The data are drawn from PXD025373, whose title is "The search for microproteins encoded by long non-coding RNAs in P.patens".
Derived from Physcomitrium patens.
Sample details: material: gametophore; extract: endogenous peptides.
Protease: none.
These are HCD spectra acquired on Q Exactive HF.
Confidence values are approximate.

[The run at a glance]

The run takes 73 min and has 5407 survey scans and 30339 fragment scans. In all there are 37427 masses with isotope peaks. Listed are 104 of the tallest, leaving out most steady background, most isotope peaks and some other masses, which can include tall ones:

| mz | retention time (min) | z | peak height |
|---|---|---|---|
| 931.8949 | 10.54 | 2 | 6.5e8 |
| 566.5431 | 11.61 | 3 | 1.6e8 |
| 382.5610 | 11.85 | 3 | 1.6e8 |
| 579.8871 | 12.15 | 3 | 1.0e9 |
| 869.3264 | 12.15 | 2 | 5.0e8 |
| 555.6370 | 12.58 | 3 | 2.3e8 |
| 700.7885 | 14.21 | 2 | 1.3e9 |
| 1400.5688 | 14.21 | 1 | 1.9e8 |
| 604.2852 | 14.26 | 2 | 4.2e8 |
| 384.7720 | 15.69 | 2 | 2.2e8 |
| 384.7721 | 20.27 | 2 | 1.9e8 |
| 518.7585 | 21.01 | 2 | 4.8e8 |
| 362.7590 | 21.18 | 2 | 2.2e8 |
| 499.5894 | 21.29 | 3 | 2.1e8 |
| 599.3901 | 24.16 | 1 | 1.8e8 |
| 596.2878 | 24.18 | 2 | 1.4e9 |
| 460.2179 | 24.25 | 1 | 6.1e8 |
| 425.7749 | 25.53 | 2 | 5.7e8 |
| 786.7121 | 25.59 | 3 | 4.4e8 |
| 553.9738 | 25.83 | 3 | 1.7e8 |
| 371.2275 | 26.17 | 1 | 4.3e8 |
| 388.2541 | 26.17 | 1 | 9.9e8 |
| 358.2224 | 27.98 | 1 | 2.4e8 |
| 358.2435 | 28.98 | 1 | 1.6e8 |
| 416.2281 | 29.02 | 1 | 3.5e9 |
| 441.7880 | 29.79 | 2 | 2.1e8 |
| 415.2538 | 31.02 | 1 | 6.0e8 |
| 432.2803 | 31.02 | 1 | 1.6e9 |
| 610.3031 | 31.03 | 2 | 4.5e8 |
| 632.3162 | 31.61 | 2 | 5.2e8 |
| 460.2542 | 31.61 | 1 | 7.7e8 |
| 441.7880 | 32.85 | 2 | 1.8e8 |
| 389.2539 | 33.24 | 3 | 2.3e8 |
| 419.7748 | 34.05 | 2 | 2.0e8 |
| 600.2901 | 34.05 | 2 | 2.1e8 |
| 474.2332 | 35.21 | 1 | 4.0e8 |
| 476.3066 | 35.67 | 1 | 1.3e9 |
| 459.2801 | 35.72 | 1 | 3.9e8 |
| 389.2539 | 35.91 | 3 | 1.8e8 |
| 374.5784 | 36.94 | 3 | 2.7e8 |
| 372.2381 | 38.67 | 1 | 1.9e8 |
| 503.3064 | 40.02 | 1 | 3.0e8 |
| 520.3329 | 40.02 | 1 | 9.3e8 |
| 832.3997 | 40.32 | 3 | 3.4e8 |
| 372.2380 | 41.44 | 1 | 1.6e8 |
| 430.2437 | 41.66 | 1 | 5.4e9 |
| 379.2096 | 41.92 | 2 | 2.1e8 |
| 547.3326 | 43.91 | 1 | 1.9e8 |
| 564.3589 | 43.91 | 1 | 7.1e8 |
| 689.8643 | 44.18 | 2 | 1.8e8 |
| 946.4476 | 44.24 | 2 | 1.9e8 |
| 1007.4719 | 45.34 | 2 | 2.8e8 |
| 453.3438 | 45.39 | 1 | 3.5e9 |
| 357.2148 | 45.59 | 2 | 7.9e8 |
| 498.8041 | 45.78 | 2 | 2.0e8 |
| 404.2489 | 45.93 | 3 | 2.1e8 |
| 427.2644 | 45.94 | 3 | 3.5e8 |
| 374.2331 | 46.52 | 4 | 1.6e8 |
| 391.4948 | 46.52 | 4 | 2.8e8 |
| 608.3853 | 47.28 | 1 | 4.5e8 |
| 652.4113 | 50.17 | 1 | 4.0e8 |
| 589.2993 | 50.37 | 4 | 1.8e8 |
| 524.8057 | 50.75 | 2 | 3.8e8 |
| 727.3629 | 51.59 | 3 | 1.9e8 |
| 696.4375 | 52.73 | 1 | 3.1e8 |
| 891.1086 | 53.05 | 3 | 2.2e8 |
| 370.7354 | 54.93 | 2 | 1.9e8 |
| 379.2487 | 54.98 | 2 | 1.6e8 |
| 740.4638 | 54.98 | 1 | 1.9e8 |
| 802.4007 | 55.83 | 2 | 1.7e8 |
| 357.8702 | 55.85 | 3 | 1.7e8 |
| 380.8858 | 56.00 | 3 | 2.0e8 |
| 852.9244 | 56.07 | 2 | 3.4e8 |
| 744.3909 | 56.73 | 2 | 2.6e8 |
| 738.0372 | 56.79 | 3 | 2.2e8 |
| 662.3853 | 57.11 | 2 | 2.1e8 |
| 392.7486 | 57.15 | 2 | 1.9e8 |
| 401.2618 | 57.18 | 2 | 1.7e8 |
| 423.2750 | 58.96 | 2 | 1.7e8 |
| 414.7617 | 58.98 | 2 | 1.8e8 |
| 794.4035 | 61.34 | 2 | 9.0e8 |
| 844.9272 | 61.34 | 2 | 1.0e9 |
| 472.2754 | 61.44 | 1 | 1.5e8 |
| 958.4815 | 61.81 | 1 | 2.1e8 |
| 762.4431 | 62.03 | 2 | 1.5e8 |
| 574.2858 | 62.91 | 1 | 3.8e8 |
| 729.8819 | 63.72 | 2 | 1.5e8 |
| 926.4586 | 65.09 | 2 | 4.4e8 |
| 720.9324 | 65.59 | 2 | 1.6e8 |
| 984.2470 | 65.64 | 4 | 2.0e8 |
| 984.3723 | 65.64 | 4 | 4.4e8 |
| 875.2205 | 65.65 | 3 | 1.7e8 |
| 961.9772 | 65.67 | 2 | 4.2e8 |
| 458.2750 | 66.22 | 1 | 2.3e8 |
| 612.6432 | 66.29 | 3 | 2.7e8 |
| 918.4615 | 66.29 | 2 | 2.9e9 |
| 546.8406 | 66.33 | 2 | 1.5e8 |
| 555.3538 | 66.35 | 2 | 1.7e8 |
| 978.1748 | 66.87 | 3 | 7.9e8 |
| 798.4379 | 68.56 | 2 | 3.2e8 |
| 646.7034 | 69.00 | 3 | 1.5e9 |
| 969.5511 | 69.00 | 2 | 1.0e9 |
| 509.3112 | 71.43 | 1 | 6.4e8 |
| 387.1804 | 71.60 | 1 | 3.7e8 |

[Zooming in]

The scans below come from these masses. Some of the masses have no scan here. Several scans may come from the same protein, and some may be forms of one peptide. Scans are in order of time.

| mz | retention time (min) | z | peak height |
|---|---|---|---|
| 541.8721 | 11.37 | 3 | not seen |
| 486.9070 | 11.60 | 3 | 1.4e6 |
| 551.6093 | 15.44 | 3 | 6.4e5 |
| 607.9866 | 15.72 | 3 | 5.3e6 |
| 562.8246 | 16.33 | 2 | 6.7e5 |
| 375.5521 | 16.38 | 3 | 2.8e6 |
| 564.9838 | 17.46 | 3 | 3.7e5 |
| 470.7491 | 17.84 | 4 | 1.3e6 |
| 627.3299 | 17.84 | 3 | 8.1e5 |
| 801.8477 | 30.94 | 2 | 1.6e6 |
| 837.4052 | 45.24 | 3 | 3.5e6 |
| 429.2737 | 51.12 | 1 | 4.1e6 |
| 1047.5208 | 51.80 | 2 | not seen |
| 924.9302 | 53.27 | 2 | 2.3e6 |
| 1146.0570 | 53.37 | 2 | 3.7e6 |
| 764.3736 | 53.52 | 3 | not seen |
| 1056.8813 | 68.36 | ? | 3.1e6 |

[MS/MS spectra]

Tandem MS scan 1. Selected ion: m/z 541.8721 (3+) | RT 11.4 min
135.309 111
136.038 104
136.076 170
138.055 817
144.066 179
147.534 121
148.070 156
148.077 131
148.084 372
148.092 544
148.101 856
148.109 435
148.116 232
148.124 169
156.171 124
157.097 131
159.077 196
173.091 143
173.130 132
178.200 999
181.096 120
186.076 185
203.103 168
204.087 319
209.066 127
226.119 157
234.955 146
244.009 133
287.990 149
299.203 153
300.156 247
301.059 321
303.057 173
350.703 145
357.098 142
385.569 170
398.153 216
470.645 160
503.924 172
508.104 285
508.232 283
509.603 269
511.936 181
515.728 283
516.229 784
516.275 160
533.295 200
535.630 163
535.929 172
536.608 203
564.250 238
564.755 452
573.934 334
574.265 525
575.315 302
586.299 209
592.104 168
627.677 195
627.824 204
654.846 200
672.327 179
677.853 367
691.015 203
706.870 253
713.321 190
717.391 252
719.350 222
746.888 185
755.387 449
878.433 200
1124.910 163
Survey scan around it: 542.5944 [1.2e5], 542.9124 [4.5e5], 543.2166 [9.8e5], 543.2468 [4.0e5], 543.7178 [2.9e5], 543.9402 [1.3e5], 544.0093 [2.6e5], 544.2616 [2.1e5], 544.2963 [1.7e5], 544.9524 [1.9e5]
ID: unassigned

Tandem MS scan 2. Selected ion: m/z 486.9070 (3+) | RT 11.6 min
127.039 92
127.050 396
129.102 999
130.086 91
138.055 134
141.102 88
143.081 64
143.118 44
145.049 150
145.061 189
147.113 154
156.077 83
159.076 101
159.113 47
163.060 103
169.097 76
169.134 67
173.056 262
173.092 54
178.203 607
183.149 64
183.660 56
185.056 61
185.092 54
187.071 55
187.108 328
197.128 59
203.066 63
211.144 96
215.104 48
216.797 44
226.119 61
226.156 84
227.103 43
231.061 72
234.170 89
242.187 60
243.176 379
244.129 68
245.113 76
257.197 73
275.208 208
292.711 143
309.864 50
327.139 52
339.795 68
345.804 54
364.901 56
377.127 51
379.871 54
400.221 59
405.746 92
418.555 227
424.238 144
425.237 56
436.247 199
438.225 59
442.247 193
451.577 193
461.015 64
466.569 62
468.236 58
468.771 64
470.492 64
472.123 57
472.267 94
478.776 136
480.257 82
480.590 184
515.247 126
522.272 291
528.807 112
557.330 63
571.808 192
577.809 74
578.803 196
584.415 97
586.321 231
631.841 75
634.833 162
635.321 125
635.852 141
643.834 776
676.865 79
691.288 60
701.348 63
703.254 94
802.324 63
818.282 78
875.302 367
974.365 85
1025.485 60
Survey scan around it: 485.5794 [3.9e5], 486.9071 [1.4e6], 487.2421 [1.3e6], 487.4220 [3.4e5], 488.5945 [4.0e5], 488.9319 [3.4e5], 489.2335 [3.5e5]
ID: GDDDNDKDVPIKK (very high)
From: Kri1-like C-terminal domain-containing protein (LOC112274699, A9SJA6)
Assignments: 129.102 (y1-H2O) | 130.086 (y1-NH3) | 145.061 (a2) | 147.113 (y1) | 173.056 (b2) | 243.176 (y4²⁺) | 257.197 (y2-H2O) | 275.208 (y2) | 292.711 (y5²⁺) | 425.237 (internal-DVPI) | 528.807 (y9²⁺) | 577.809 (y10-NH3²⁺) | 584.415 (y5) | 586.321 (y10²⁺) | 634.833 (y11-H2O²⁺) | 635.321 (y11-NH3²⁺) | 643.834 (y11²⁺) | 701.348 (y12²⁺) | 875.302 (b8) | 974.365 (b9)

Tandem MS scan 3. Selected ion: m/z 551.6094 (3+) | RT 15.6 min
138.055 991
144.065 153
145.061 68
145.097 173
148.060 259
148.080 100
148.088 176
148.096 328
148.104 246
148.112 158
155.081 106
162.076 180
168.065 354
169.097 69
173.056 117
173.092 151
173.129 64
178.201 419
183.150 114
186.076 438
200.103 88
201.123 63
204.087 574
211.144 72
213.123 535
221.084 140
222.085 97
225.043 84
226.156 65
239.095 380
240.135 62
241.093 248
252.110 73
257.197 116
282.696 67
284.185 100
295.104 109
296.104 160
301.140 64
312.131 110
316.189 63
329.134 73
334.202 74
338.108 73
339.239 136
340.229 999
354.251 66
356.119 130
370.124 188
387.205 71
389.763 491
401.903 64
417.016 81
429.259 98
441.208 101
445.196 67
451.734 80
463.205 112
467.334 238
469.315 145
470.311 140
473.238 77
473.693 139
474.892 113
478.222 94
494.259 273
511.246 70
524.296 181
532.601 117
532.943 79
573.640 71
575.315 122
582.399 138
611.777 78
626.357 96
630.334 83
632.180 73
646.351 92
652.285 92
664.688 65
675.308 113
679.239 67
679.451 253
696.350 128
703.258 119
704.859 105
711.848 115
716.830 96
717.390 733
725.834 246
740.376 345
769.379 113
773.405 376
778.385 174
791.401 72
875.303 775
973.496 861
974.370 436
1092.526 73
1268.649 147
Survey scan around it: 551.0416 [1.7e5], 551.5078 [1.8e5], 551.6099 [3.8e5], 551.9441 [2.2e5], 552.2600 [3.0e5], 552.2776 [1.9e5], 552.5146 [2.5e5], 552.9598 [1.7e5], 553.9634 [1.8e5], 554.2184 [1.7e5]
Relative to scan 2, the neutral mass is about 194.11 Da heavier. Shared peaks include that scan's b2, b8 and b9. Shifted by that mass, divided by the ion's charge: that scan's y2 to 469.315 (y4 here), y4²⁺ to 340.229 (y6²⁺ here), y5²⁺ to 389.763 (y7²⁺ here).
ID: GDDDNDKDVPIKKPP (very high)
From: Kri1-like C-terminal domain-containing protein (LOC112274699, A9SJA6)
Assignments: 145.061 (a2) | 173.056 (b2) | 213.123 (y2) | 339.239 (internal-PIK) | 340.229 (y6²⁺) | 354.251 (internal-KKP) | 389.763 (y7²⁺) | 467.334 (internal-PIKK) | 469.315 (y4) | 494.259 (y13³⁺) | 532.601 (y14³⁺) | 582.399 (y5) | 632.180 (b6) | 679.451 (y6) | 711.848 (b13-H2O²⁺) | 769.379 (b14²⁺) | 875.303 (b8) | 974.370 (b9)

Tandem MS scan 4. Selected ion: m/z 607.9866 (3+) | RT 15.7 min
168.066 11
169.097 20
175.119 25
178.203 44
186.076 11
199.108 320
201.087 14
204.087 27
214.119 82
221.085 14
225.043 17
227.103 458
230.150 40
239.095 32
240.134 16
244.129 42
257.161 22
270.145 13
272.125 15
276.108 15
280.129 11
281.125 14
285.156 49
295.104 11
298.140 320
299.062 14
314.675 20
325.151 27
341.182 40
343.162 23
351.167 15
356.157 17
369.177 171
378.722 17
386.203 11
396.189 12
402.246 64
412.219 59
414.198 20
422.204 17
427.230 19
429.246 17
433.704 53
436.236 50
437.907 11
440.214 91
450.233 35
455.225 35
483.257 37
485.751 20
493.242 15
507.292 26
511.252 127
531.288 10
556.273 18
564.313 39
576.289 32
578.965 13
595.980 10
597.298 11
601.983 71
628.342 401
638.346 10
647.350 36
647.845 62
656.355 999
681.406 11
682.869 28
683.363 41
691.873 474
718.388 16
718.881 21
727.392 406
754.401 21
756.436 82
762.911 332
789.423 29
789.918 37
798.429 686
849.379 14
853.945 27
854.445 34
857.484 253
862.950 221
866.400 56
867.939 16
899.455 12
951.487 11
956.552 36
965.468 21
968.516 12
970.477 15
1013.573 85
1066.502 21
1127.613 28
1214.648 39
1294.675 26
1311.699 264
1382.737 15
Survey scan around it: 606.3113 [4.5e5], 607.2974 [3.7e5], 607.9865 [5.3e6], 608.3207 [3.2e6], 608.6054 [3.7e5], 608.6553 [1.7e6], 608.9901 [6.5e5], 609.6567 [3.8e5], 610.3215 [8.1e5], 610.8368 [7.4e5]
ID: PEAAAAPSNGVTKPEAGVR (very high)
From: Phospholipase D (LOC112291313, A0A2K1JHA5)
Assignments: 169.097 (internal-AP) | 175.119 (y1) | 199.108 (a2) | 201.087 (internal-EA) | 214.119 (internal-AAA) | 227.103 (b2) | 230.150 (internal-TK) | 240.134 (internal-AAP) | 257.161 (y2-NH3) | 270.145 (a3) | 272.125 (internal-EAA) | 280.129 (b3-H2O) | 285.156 (internal-AAAA) | 298.140 (b3) | 314.675 (y6²⁺) | 341.182 (a4) | 343.162 (internal-EAAA) | 351.167 (b4-H2O) | 356.157 (internal-PSNG) | 369.177 (b4) | 378.722 (y7²⁺) | 402.246 (y4) | 412.219 (a5) | 422.204 (b5-H2O) | 429.246 (y8²⁺) | 440.214 (b5) | 455.225 (internal-PSNGV) | 483.257 (a6) | 493.242 (b6-H2O) | 507.292 (y10²⁺) | 511.252 (b6) | 531.288 (y5) | 556.273 (internal-PSNGVT) | 564.313 (y11²⁺) | 601.983 (precursor-H2O³⁺) | 628.342 (y6) | 647.350 (y13-H2O²⁺) | 647.845 (y13-NH3²⁺) | 656.355 (y13²⁺) | 682.869 (y14-H2O²⁺) | 683.363 (y14-NH3²⁺) | 691.873 (y14²⁺) | 718.388 (y15-H2O²⁺) | 718.881 (y15-NH3²⁺) | 727.392 (y15²⁺) | 754.401 (y16-NH3²⁺) | 756.436 (y7) | 762.911 (y16²⁺) | 789.423 (y17-H2O²⁺) | 789.918 (y17-NH3²⁺) | 798.429 (y17²⁺) | 849.379 (b10-NH3) | 853.945 (y18-H2O²⁺) | 854.445 (y18-NH3²⁺) | 857.484 (y8) | 862.950 (y18²⁺) | 866.400 (b10) | 956.552 (y9) | 965.468 (b11) | 1013.573 (y10) | 1127.613 (y11) | 1214.648 (y12) | 1294.675 (y13-NH3) | 1311.699 (y13) | 1382.737 (y14)

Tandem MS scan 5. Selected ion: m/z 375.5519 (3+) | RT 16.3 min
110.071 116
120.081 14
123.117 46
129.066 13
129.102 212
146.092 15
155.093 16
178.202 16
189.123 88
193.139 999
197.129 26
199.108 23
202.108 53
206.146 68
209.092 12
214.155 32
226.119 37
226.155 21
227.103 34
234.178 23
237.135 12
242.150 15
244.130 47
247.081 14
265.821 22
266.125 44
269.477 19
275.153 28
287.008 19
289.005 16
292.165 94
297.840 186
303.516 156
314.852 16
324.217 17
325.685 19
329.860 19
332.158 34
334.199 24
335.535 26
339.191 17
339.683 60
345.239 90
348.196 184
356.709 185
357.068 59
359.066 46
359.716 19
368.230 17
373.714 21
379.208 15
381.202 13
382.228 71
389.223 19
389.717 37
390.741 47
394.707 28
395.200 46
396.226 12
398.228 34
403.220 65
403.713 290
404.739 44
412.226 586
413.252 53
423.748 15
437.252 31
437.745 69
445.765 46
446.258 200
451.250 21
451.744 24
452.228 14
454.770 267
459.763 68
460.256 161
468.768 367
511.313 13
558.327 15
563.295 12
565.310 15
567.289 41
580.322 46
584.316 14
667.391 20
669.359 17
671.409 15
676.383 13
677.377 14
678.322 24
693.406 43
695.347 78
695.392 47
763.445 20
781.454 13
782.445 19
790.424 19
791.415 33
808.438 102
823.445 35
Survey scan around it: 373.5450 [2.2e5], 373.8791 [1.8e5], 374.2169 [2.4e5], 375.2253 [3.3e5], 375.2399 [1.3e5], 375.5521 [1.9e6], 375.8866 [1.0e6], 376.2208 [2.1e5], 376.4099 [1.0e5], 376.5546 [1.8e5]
ID: KDKSVHQLLG (high)
From: a variant or close relative of Reticulon-like protein (LOC112280554, A0A2K1KW69)
Assignments: 110.071 (immonium H) | 189.123 (y2) | 226.119 (b2-H2O) | 227.103 (b2-NH3) | 244.130 (b2) | 339.191 (b6-H2O²⁺) | 339.683 (b6-NH3²⁺) | 348.196 (b6²⁺) | 379.208 (internal-HQL) | 403.220 (b7-H2O²⁺) | 403.713 (b7-NH3²⁺) | 412.226 (b7²⁺) | 452.228 (internal-SVHQ) | 459.763 (b8-H2O²⁺) | 460.256 (b8-NH3²⁺) | 468.768 (b8²⁺) | 558.327 (b5) | 677.377 (b6-H2O) | 823.445 (b7)

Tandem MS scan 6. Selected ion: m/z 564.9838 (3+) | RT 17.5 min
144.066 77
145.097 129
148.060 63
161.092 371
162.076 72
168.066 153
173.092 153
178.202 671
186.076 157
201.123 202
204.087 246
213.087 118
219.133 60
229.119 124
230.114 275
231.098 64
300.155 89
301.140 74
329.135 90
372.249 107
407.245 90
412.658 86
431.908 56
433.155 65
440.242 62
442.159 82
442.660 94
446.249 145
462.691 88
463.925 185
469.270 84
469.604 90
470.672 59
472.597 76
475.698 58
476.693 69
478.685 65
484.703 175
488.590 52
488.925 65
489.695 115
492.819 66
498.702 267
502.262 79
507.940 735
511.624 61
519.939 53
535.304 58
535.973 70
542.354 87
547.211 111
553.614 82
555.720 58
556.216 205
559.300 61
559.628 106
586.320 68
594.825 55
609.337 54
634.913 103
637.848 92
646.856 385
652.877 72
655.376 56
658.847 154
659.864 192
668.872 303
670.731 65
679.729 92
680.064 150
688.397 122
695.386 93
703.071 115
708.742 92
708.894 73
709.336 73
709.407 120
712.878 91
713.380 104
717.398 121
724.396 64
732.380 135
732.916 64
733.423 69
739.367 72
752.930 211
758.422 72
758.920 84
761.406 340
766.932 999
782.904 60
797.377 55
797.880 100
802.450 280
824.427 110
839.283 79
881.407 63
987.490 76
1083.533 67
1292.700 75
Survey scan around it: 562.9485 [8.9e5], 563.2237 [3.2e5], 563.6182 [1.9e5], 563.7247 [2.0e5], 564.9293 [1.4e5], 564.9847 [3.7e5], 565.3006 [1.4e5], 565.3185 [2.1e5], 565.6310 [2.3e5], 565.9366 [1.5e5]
ID: VEAIKNHSIRSTPVAA (high)
From: UMP-CMP kinase (LOC112292557, A9SIN7)
Assignments: 161.092 (y2) | 201.123 (a2) | 229.119 (b2) | 300.155 (b3) | 440.242 (b8²⁺) | 609.337 (b11-H2O²⁺) | 655.376 (b6) | 659.864 (b12-H2O²⁺) | 668.872 (b12²⁺) | 688.397 (y13-H2O²⁺) | 717.398 (b13²⁺) | 732.916 (y14²⁺) | 733.423 (y14²⁺ M+1) | 758.422 (b14-NH3²⁺) | 758.920 (b14-NH3²⁺ M+1) | 766.932 (b14²⁺) | 802.450 (b15²⁺)

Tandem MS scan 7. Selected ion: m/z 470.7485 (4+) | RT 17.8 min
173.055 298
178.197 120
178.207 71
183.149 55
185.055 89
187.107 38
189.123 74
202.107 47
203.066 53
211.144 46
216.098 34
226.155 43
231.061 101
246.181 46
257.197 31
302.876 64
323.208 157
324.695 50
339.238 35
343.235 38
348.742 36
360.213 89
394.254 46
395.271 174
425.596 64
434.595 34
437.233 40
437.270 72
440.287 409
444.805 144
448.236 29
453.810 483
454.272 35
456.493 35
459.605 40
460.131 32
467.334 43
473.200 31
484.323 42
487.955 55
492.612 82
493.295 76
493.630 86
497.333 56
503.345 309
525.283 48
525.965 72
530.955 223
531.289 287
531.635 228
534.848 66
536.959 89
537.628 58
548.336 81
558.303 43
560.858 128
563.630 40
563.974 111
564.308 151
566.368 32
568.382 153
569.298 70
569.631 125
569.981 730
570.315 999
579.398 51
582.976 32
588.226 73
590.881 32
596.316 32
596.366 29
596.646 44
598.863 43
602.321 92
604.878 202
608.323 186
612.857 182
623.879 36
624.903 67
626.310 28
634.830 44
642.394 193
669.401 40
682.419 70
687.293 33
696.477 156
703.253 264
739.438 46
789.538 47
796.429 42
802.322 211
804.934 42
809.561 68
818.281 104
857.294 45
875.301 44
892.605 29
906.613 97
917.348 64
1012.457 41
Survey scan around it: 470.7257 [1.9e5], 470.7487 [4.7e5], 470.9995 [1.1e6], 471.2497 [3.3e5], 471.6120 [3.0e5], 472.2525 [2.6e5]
Compared with scan 3, this peptide measures about 227.16 Da heavier. Shared peaks include scan 3's b2 and b8. Moved by the same mass, divided by the ion's charge: that scan's y2 to 440.287 (y4 here), y4 to 696.477 (y6 here), y5 to 809.561 (y7 here), y6 to 906.613 (y8 here), y6²⁺ to 453.810 (y8²⁺ here).
ID: GDDDNDKDVPIKKPPKV (very high)
From: Kri1-like C-terminal domain-containing protein (LOC112274699, A9SJA6)
Assignments: 173.055 (b2) | 246.181 (y2) | 302.876 (y8³⁺) | 323.208 (internal-KPP) | 339.238 (internal-PIK) | 343.235 (y3) | 348.742 (y6²⁺) | 440.287 (y4) | 453.810 (y8²⁺) | 456.493 (y16⁴⁺) | 460.131 (internal-DDDN) | 467.334 (internal-PIKK) | 473.200 (internal-DNDK) | 493.295 (y13³⁺) | 493.630 (y13³⁺ M+1) | 503.345 (y9²⁺) | 531.635 (y14³⁺) | 560.858 (y10²⁺) | 568.382 (y5) | 569.981 (y15³⁺) | 570.315 (y15³⁺ M+1) | 608.323 (y16³⁺) | 624.903 (y11²⁺) | 682.419 (y12²⁺) | 696.477 (y6) | 739.438 (y13²⁺) | 809.561 (y7) | 857.294 (b8-H2O) | 875.301 (b8) | 906.613 (y8)

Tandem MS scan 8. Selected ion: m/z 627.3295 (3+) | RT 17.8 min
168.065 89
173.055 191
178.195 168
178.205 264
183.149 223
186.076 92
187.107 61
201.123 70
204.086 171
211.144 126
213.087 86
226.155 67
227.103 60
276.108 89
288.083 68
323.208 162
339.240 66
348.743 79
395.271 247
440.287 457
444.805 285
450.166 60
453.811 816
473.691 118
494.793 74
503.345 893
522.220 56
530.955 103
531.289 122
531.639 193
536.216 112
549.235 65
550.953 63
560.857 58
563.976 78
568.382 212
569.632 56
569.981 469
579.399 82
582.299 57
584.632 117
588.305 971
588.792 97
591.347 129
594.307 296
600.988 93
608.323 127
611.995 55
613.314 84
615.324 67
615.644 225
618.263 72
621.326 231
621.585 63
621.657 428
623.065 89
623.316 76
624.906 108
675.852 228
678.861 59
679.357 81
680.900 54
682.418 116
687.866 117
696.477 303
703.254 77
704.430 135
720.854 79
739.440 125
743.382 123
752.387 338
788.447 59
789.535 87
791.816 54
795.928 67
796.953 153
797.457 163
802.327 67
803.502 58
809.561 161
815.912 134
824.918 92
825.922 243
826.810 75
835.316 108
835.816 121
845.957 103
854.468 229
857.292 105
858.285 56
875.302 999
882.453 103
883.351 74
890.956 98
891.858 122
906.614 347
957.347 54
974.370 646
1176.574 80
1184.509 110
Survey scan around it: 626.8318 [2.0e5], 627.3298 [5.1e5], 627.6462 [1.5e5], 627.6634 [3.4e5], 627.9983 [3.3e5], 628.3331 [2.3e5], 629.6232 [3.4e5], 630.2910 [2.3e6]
Same neutral mass as scan 7, in a different charge state and at about the same time. The peaks in common include scan 7's y9²⁺, y10²⁺, y11²⁺, y12²⁺, y13²⁺, y14³⁺, y15³⁺ and y16³⁺.
ID: GDDDNDKDVPIKKPPKV (very high)
From: Kri1-like C-terminal domain-containing protein (LOC112274699, A9SJA6)
Assignments: 173.055 (b2) | 183.149 (internal-PI-CO) | 211.144 (internal-PI) | 226.155 (internal-KP) | 288.083 (b3) | 323.208 (internal-KPP) | 339.240 (internal-PIK) | 348.743 (y6²⁺) | 440.287 (y4) | 453.811 (y8²⁺) | 503.345 (y9²⁺) | 531.639 (y14³⁺) | 536.216 (b10²⁺) | 560.857 (y10²⁺) | 568.382 (y5) | 569.981 (y15³⁺) | 608.323 (y16³⁺) | 621.326 (precursor-H2O³⁺) | 621.657 (precursor-NH3³⁺) | 624.906 (y11²⁺) | 682.418 (y12²⁺) | 696.477 (y6) | 720.854 (b13²⁺) | 739.440 (y13²⁺) | 788.447 (y14-NH3²⁺) | 796.953 (y14²⁺) | 797.457 (y14²⁺ M+1) | 809.561 (y7) | 845.957 (y15-NH3²⁺) | 854.468 (y15²⁺) | 857.292 (b8-H2O) | 875.302 (b8) | 906.614 (y8) | 957.347 (b9-NH3) | 974.370 (b9) | 1184.509 (b11)

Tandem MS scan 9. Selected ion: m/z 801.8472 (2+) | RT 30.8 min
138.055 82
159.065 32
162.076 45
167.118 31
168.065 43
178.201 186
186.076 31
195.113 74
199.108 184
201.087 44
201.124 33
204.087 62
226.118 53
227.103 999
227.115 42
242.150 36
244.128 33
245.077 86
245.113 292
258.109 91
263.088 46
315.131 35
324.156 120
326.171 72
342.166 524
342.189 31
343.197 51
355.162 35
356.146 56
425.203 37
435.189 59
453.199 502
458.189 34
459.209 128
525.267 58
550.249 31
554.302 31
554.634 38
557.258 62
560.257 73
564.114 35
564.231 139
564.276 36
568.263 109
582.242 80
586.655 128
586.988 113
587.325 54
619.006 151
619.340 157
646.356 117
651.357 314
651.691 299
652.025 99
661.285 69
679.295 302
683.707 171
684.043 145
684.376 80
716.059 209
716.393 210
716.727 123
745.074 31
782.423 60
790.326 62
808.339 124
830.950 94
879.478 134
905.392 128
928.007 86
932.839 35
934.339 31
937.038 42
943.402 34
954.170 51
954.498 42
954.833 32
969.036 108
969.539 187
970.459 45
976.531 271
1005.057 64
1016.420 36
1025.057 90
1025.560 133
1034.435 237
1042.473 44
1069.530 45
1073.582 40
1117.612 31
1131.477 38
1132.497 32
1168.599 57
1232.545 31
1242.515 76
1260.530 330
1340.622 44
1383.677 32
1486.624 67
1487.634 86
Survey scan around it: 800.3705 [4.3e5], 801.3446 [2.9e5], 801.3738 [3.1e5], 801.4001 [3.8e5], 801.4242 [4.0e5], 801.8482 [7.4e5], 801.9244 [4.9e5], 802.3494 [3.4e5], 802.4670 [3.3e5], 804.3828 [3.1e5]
ID: no reliable match
Part of the spectrum fits: AEQEVEEQVTPVED, charge 2, m/z 801.36; its peaks: 201.087 (b2) | 263.088 (y2) | 458.189 (b4) | 459.209 (y4) | 557.258 (b5) | 560.257 (y5) | 943.402 (b8) | 1042.473 (b9)

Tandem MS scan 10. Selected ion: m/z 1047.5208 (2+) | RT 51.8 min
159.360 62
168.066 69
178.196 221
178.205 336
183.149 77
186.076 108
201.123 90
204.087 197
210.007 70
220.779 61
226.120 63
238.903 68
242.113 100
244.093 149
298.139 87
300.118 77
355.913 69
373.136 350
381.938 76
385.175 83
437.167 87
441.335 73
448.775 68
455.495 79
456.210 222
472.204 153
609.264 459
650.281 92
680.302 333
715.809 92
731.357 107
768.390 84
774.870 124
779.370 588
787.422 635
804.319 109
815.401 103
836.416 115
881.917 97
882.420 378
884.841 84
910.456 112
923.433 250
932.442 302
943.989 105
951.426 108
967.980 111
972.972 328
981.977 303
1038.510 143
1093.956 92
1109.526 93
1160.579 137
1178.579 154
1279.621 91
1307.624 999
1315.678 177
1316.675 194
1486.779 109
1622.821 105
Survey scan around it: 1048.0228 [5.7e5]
ID: (+42.01)-SNEVHAVGDKVEPGSVDTVL (very high)
From: UMP-CMP kinase (LOC112292557, A9SIN7)
Assignments: 201.123 (internal-TV) | 242.113 (internal-PGS) | 244.093 (b2) | 373.136 (b3) | 456.210 (internal-PGSVD) | 472.204 (b4) | 609.264 (b5) | 680.302 (b6) | 731.357 (b14²⁺) | 774.870 (b15²⁺) | 779.370 (b7) | 787.422 (y8) | 815.401 (b16-H2O²⁺) | 881.917 (b17²⁺) | 923.433 (b18-H2O²⁺) | 932.442 (b18²⁺) | 951.426 (b9) | 972.972 (b19-H2O²⁺) | 981.977 (b19²⁺) | 1038.510 (precursor-H2O²⁺) | 1160.579 (b11-H2O) | 1178.579 (b11) | 1307.624 (b12) | 1315.678 (y13) | 1316.675 (y13 M+1)

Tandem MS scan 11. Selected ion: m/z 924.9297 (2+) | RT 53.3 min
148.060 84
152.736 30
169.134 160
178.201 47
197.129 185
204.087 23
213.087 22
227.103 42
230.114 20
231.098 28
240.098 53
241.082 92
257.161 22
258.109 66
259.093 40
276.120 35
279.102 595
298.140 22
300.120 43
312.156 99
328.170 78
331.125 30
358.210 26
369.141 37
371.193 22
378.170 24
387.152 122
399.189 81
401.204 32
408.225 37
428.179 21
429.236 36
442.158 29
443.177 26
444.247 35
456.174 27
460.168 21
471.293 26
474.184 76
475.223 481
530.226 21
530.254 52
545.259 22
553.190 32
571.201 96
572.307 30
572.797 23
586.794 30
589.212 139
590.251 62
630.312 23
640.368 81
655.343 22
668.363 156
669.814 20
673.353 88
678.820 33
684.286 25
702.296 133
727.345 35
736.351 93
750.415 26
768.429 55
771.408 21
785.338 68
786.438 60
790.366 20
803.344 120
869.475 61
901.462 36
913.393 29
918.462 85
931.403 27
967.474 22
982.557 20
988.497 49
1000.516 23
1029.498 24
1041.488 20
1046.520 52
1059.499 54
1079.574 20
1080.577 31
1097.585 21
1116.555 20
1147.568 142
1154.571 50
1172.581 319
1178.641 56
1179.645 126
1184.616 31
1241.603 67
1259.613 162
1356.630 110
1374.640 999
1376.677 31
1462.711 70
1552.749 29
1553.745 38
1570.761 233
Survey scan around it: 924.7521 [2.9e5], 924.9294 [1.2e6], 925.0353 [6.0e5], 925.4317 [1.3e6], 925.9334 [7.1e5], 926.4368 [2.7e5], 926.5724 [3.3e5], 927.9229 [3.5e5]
ID: (+42.01)-SEQSDLTQKISDPVME (very high)
From: Reticulon-like protein (LOC112280554, A0A2K1KW69)
Assignments: 148.060 (y1) | 169.134 (internal-PV-CO) | 197.129 (internal-PV) | 213.087 (internal-DP) | 230.114 (internal-TQ) | 231.098 (a2) | 240.098 (internal-EQ-H2O) | 241.082 (b2-H2O) | 257.161 (internal-QK) | 258.109 (internal-EQ) | 259.093 (b2) | 279.102 (y2) | 300.120 (internal-SDP) | 312.156 (internal-DPV) | 328.170 (internal-PVM) | 331.125 (internal-QSD) | 358.210 (internal-TQK) | 369.141 (b3-H2O) | 378.170 (y3) | 387.152 (b3) | 399.189 (internal-SDPV) | 444.247 (internal-KISD) | 456.174 (b4-H2O) | 460.168 (internal-EQSD) | 471.293 (internal-LTQK) | 474.184 (b4) | 475.223 (y4) | 530.254 (b9²⁺) | 571.201 (b5-H2O) | 586.794 (b10²⁺) | 589.212 (b5) | 590.251 (y5) | 630.312 (b11²⁺) | 678.820 (b12-H2O²⁺) | 684.286 (b6-H2O) | 702.296 (b6) | 727.345 (b13-H2O²⁺) | 736.351 (b13²⁺) | 785.338 (b7-H2O) | 790.366 (y7) | 803.344 (b7) | 913.393 (b8-H2O) | 918.462 (y8) | 931.403 (b8) | 1029.498 (y9-NH3) | 1041.488 (b9-H2O) | 1046.520 (y9) | 1059.499 (b9) | 1147.568 (y10) | 1154.571 (b10-H2O) | 1172.581 (b10) | 1241.603 (b11-H2O) | 1259.613 (b11) | 1356.630 (b12-H2O) | 1374.640 (b12) | 1462.711 (y13) | 1552.749 (b14-H2O) | 1553.745 (b14-NH3) | 1570.761 (b14)

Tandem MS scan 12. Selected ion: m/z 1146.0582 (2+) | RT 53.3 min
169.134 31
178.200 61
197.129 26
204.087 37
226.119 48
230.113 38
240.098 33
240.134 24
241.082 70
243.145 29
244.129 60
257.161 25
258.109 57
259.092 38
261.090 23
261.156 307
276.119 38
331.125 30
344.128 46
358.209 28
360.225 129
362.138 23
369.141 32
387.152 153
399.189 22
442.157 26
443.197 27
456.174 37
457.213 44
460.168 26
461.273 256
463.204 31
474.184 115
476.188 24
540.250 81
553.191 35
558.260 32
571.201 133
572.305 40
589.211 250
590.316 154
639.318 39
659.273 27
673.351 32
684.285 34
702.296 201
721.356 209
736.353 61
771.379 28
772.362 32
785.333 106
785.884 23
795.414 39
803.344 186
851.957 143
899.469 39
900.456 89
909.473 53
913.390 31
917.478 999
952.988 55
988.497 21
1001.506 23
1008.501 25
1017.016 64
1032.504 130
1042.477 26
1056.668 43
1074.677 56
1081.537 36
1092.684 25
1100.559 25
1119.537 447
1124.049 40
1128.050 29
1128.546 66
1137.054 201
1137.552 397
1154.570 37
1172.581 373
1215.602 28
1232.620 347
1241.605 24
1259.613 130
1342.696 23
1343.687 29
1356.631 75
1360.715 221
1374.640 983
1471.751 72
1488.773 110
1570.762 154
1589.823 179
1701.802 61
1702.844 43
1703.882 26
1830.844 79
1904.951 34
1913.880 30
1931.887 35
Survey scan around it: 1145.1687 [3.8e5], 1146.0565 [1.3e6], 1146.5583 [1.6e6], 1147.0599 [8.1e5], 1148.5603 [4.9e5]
Relative to scan 11, the neutral mass is about 442.26 Da heavier. Recurring here: that scan's b5, b6, b7, b10, b11, b12, b13²⁺ and b14. Moved by the same mass: that scan's y1 to 590.316 (y5 here), y2 to 721.356 (y6 here), y4 to 917.478 (y8 here), y5 to 1032.504 (y9 here), y7 to 1232.620 (y11 here).
ID: (+42.01)-SEQSDLTQKISDPVMETVNK (very high)
From: Reticulon-like protein (LOC112280554, A0A2K1KW69)
Assignments: 169.134 (internal-PV-CO) | 197.129 (internal-PV) | 230.113 (internal-TQ) | 240.098 (internal-EQ-H2O) | 241.082 (b2-H2O) | 243.145 (y2-H2O) | 244.129 (y2-NH3) | 257.161 (internal-QK) | 258.109 (internal-EQ) | 259.092 (b2) | 261.090 (internal-ME) | 261.156 (y2) | 331.125 (internal-QSD) | 344.128 (internal-MET-H2O) | 358.209 (internal-TQK) | 360.225 (y3) | 362.138 (internal-MET) | 369.141 (b3-H2O) | 387.152 (b3) | 399.189 (internal-SDPV) | 443.197 (internal-DPVM) | 456.174 (b4-H2O) | 457.213 (internal-PVME) | 460.168 (internal-EQSD) | 461.273 (y4) | 474.184 (b4) | 558.260 (internal-PVMET) | 571.201 (b5-H2O) | 572.305 (y5-H2O) | 589.211 (b5) | 590.316 (y5) | 684.285 (b6-H2O) | 702.296 (b6) | 721.356 (y6) | 736.353 (b13²⁺) | 785.333 (b7-H2O) | 785.884 (b14²⁺) | 795.414 (y14²⁺) | 803.344 (b7) | 851.957 (y15²⁺) | 899.469 (y8-H2O) | 900.456 (y8-NH3) | 909.473 (y16²⁺) | 913.390 (b8-H2O) | 917.478 (y8) | 952.988 (y17²⁺) | 1008.501 (y18-NH3²⁺) | 1017.016 (y18²⁺) | 1032.504 (y9) | 1042.477 (b9-NH3) | 1081.537 (y19²⁺) | 1119.537 (y10) | 1137.054 (precursor-H2O²⁺) | 1137.552 (precursor-NH3²⁺) | 1154.570 (b10-H2O) | 1172.581 (b10) | 1215.602 (y11-NH3) | 1232.620 (y11) | 1241.605 (b11-H2O) | 1259.613 (b11) | 1342.696 (y12-H2O) | 1343.687 (y12-NH3) | 1356.631 (b12-H2O) | 1360.715 (y12) | 1374.640 (b12) | 1471.751 (y13-NH3) | 1488.773 (y13) | 1570.762 (b14) | 1589.823 (y14) | 1701.802 (b15) | 1830.844 (b16) | 1904.951 (y17) | 1913.880 (b17-H2O) | 1931.887 (b17)

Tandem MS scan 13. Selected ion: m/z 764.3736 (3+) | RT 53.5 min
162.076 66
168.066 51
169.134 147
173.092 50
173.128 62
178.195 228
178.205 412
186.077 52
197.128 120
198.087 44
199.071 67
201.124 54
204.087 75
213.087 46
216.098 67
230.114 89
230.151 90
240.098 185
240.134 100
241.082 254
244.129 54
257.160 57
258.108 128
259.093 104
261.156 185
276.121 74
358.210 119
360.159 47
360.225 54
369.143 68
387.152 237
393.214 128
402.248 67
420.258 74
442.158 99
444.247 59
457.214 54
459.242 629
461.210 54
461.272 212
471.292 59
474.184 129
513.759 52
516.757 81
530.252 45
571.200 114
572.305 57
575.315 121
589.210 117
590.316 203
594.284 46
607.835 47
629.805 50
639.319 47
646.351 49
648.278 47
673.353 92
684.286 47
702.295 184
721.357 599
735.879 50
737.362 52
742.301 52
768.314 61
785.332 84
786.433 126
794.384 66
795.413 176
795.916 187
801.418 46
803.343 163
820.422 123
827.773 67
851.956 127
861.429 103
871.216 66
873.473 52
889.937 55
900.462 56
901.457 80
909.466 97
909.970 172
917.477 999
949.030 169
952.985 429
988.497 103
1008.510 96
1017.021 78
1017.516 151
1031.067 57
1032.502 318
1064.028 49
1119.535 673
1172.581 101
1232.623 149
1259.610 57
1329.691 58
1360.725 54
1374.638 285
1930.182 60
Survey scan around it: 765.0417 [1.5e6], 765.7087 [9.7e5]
The same neutral mass as scan 12, at another charge and at about the same time. Shared peaks include scan 12's y10, y11, y12, y14²⁺, y15²⁺, y16²⁺, y17²⁺ and y18²⁺.
ID: (+42.01)-SEQSDLTQKISDPVMETVNK (very high)
From: Reticulon-like protein (LOC112280554, A0A2K1KW69)
Assignments: 169.134 (internal-PV-CO) | 173.128 (internal-IS-CO) | 197.128 (internal-PV) | 198.087 (internal-QS-H2O) | 201.124 (internal-IS) | 213.087 (internal-DP) | 216.098 (internal-QS) | 230.114 (internal-TQ) | 240.098 (internal-EQ-H2O) | 241.082 (b2-H2O) | 244.129 (y2-NH3) | 257.160 (internal-QK) | 258.108 (internal-EQ) | 259.093 (b2) | 261.156 (y2) | 358.210 (internal-TQK) | 360.159 (internal-VME) | 360.225 (y3) | 369.143 (b3-H2O) | 387.152 (b3) | 444.247 (y4-NH3) | 457.214 (internal-PVME) | 459.242 (y8²⁺) | 461.210 (internal-VMET) | 461.272 (y4) | 471.292 (internal-LTQK) | 474.184 (b4) | 516.757 (y9²⁺) | 530.252 (b9²⁺) | 571.200 (b5-H2O) | 572.305 (y5-H2O) | 589.210 (b5) | 590.316 (y5) | 684.286 (b6-H2O) | 702.295 (b6) | 721.357 (y6) | 735.879 (y13-H2O²⁺) | 785.332 (b7-H2O) | 795.413 (y14²⁺) | 795.916 (y14²⁺ M+1) | 803.343 (b7) | 820.422 (y7) | 851.956 (y15²⁺) | 909.466 (y16²⁺) | 909.970 (y16²⁺ M+1) | 917.477 (y8) | 952.985 (y17²⁺) | 1008.510 (y18-NH3²⁺) | 1017.021 (y18²⁺) | 1017.516 (y18²⁺ M+1) | 1032.502 (y9) | 1119.535 (y10) | 1172.581 (b10) | 1232.623 (y11) | 1259.610 (b11) | 1360.725 (y12) | 1374.638 (b12)

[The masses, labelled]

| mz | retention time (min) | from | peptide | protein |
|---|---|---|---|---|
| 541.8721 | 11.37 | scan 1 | no label | - |
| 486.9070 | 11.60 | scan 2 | GDDDNDKDVPIKK | Kri1-like C-terminal domain-containing protein (A9SJA6) |
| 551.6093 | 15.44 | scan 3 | GDDDNDKDVPIKKPP | Kri1-like C-terminal domain-containing protein (A9SJA6) |
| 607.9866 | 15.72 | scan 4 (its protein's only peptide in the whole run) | PEAAAAPSNGVTKPEAGVR | Phospholipase D (A0A2K1JHA5) (rests on one peptide) |
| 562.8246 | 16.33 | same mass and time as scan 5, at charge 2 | KDKSVHQLLG | a variant or close relative of Reticulon-like protein (A0A2K1KW69) |
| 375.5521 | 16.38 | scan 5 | KDKSVHQLLG | a variant or close relative of Reticulon-like protein (A0A2K1KW69) |
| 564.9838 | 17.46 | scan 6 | VEAIKNHSIRSTPVAA | UMP-CMP kinase (A9SIN7) |
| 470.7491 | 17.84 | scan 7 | GDDDNDKDVPIKKPPKV | Kri1-like C-terminal domain-containing protein (A9SJA6) |
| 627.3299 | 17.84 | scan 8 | GDDDNDKDVPIKKPPKV | Kri1-like C-terminal domain-containing protein (A9SJA6) |
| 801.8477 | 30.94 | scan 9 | no label | - |
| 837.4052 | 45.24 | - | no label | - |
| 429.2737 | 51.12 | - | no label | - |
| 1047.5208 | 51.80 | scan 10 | (+42.01)-SNEVHAVGDKVEPGSVDTVL | UMP-CMP kinase (A9SIN7) |
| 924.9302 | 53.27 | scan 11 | (+42.01)-SEQSDLTQKISDPVME | Reticulon-like protein (A0A2K1KW69) |
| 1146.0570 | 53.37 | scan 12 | (+42.01)-SEQSDLTQKISDPVMETVNK | Reticulon-like protein (A0A2K1KW69) |
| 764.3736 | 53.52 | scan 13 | (+42.01)-SEQSDLTQKISDPVMETVNK | Reticulon-like protein (A0A2K1KW69) |
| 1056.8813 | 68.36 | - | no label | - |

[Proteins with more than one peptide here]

- Scans 2, 3, 7 and 8: 3 peptides of Kri1-like C-terminal domain-containing protein (LOC112274699, A9SJA6). These scans cover residues 141-157 of its 642 residues.
- Scans 5, 11, 12 and 13: 3 peptides of Reticulon-like protein (LOC112280554, A0A2K1KW69) or of its close relatives.
- Scans 6 and 10: 2 peptides of UMP-CMP kinase (LOC112292557, A9SIN7). These scans cover residues 2-21 and 234-249 of its 249 residues.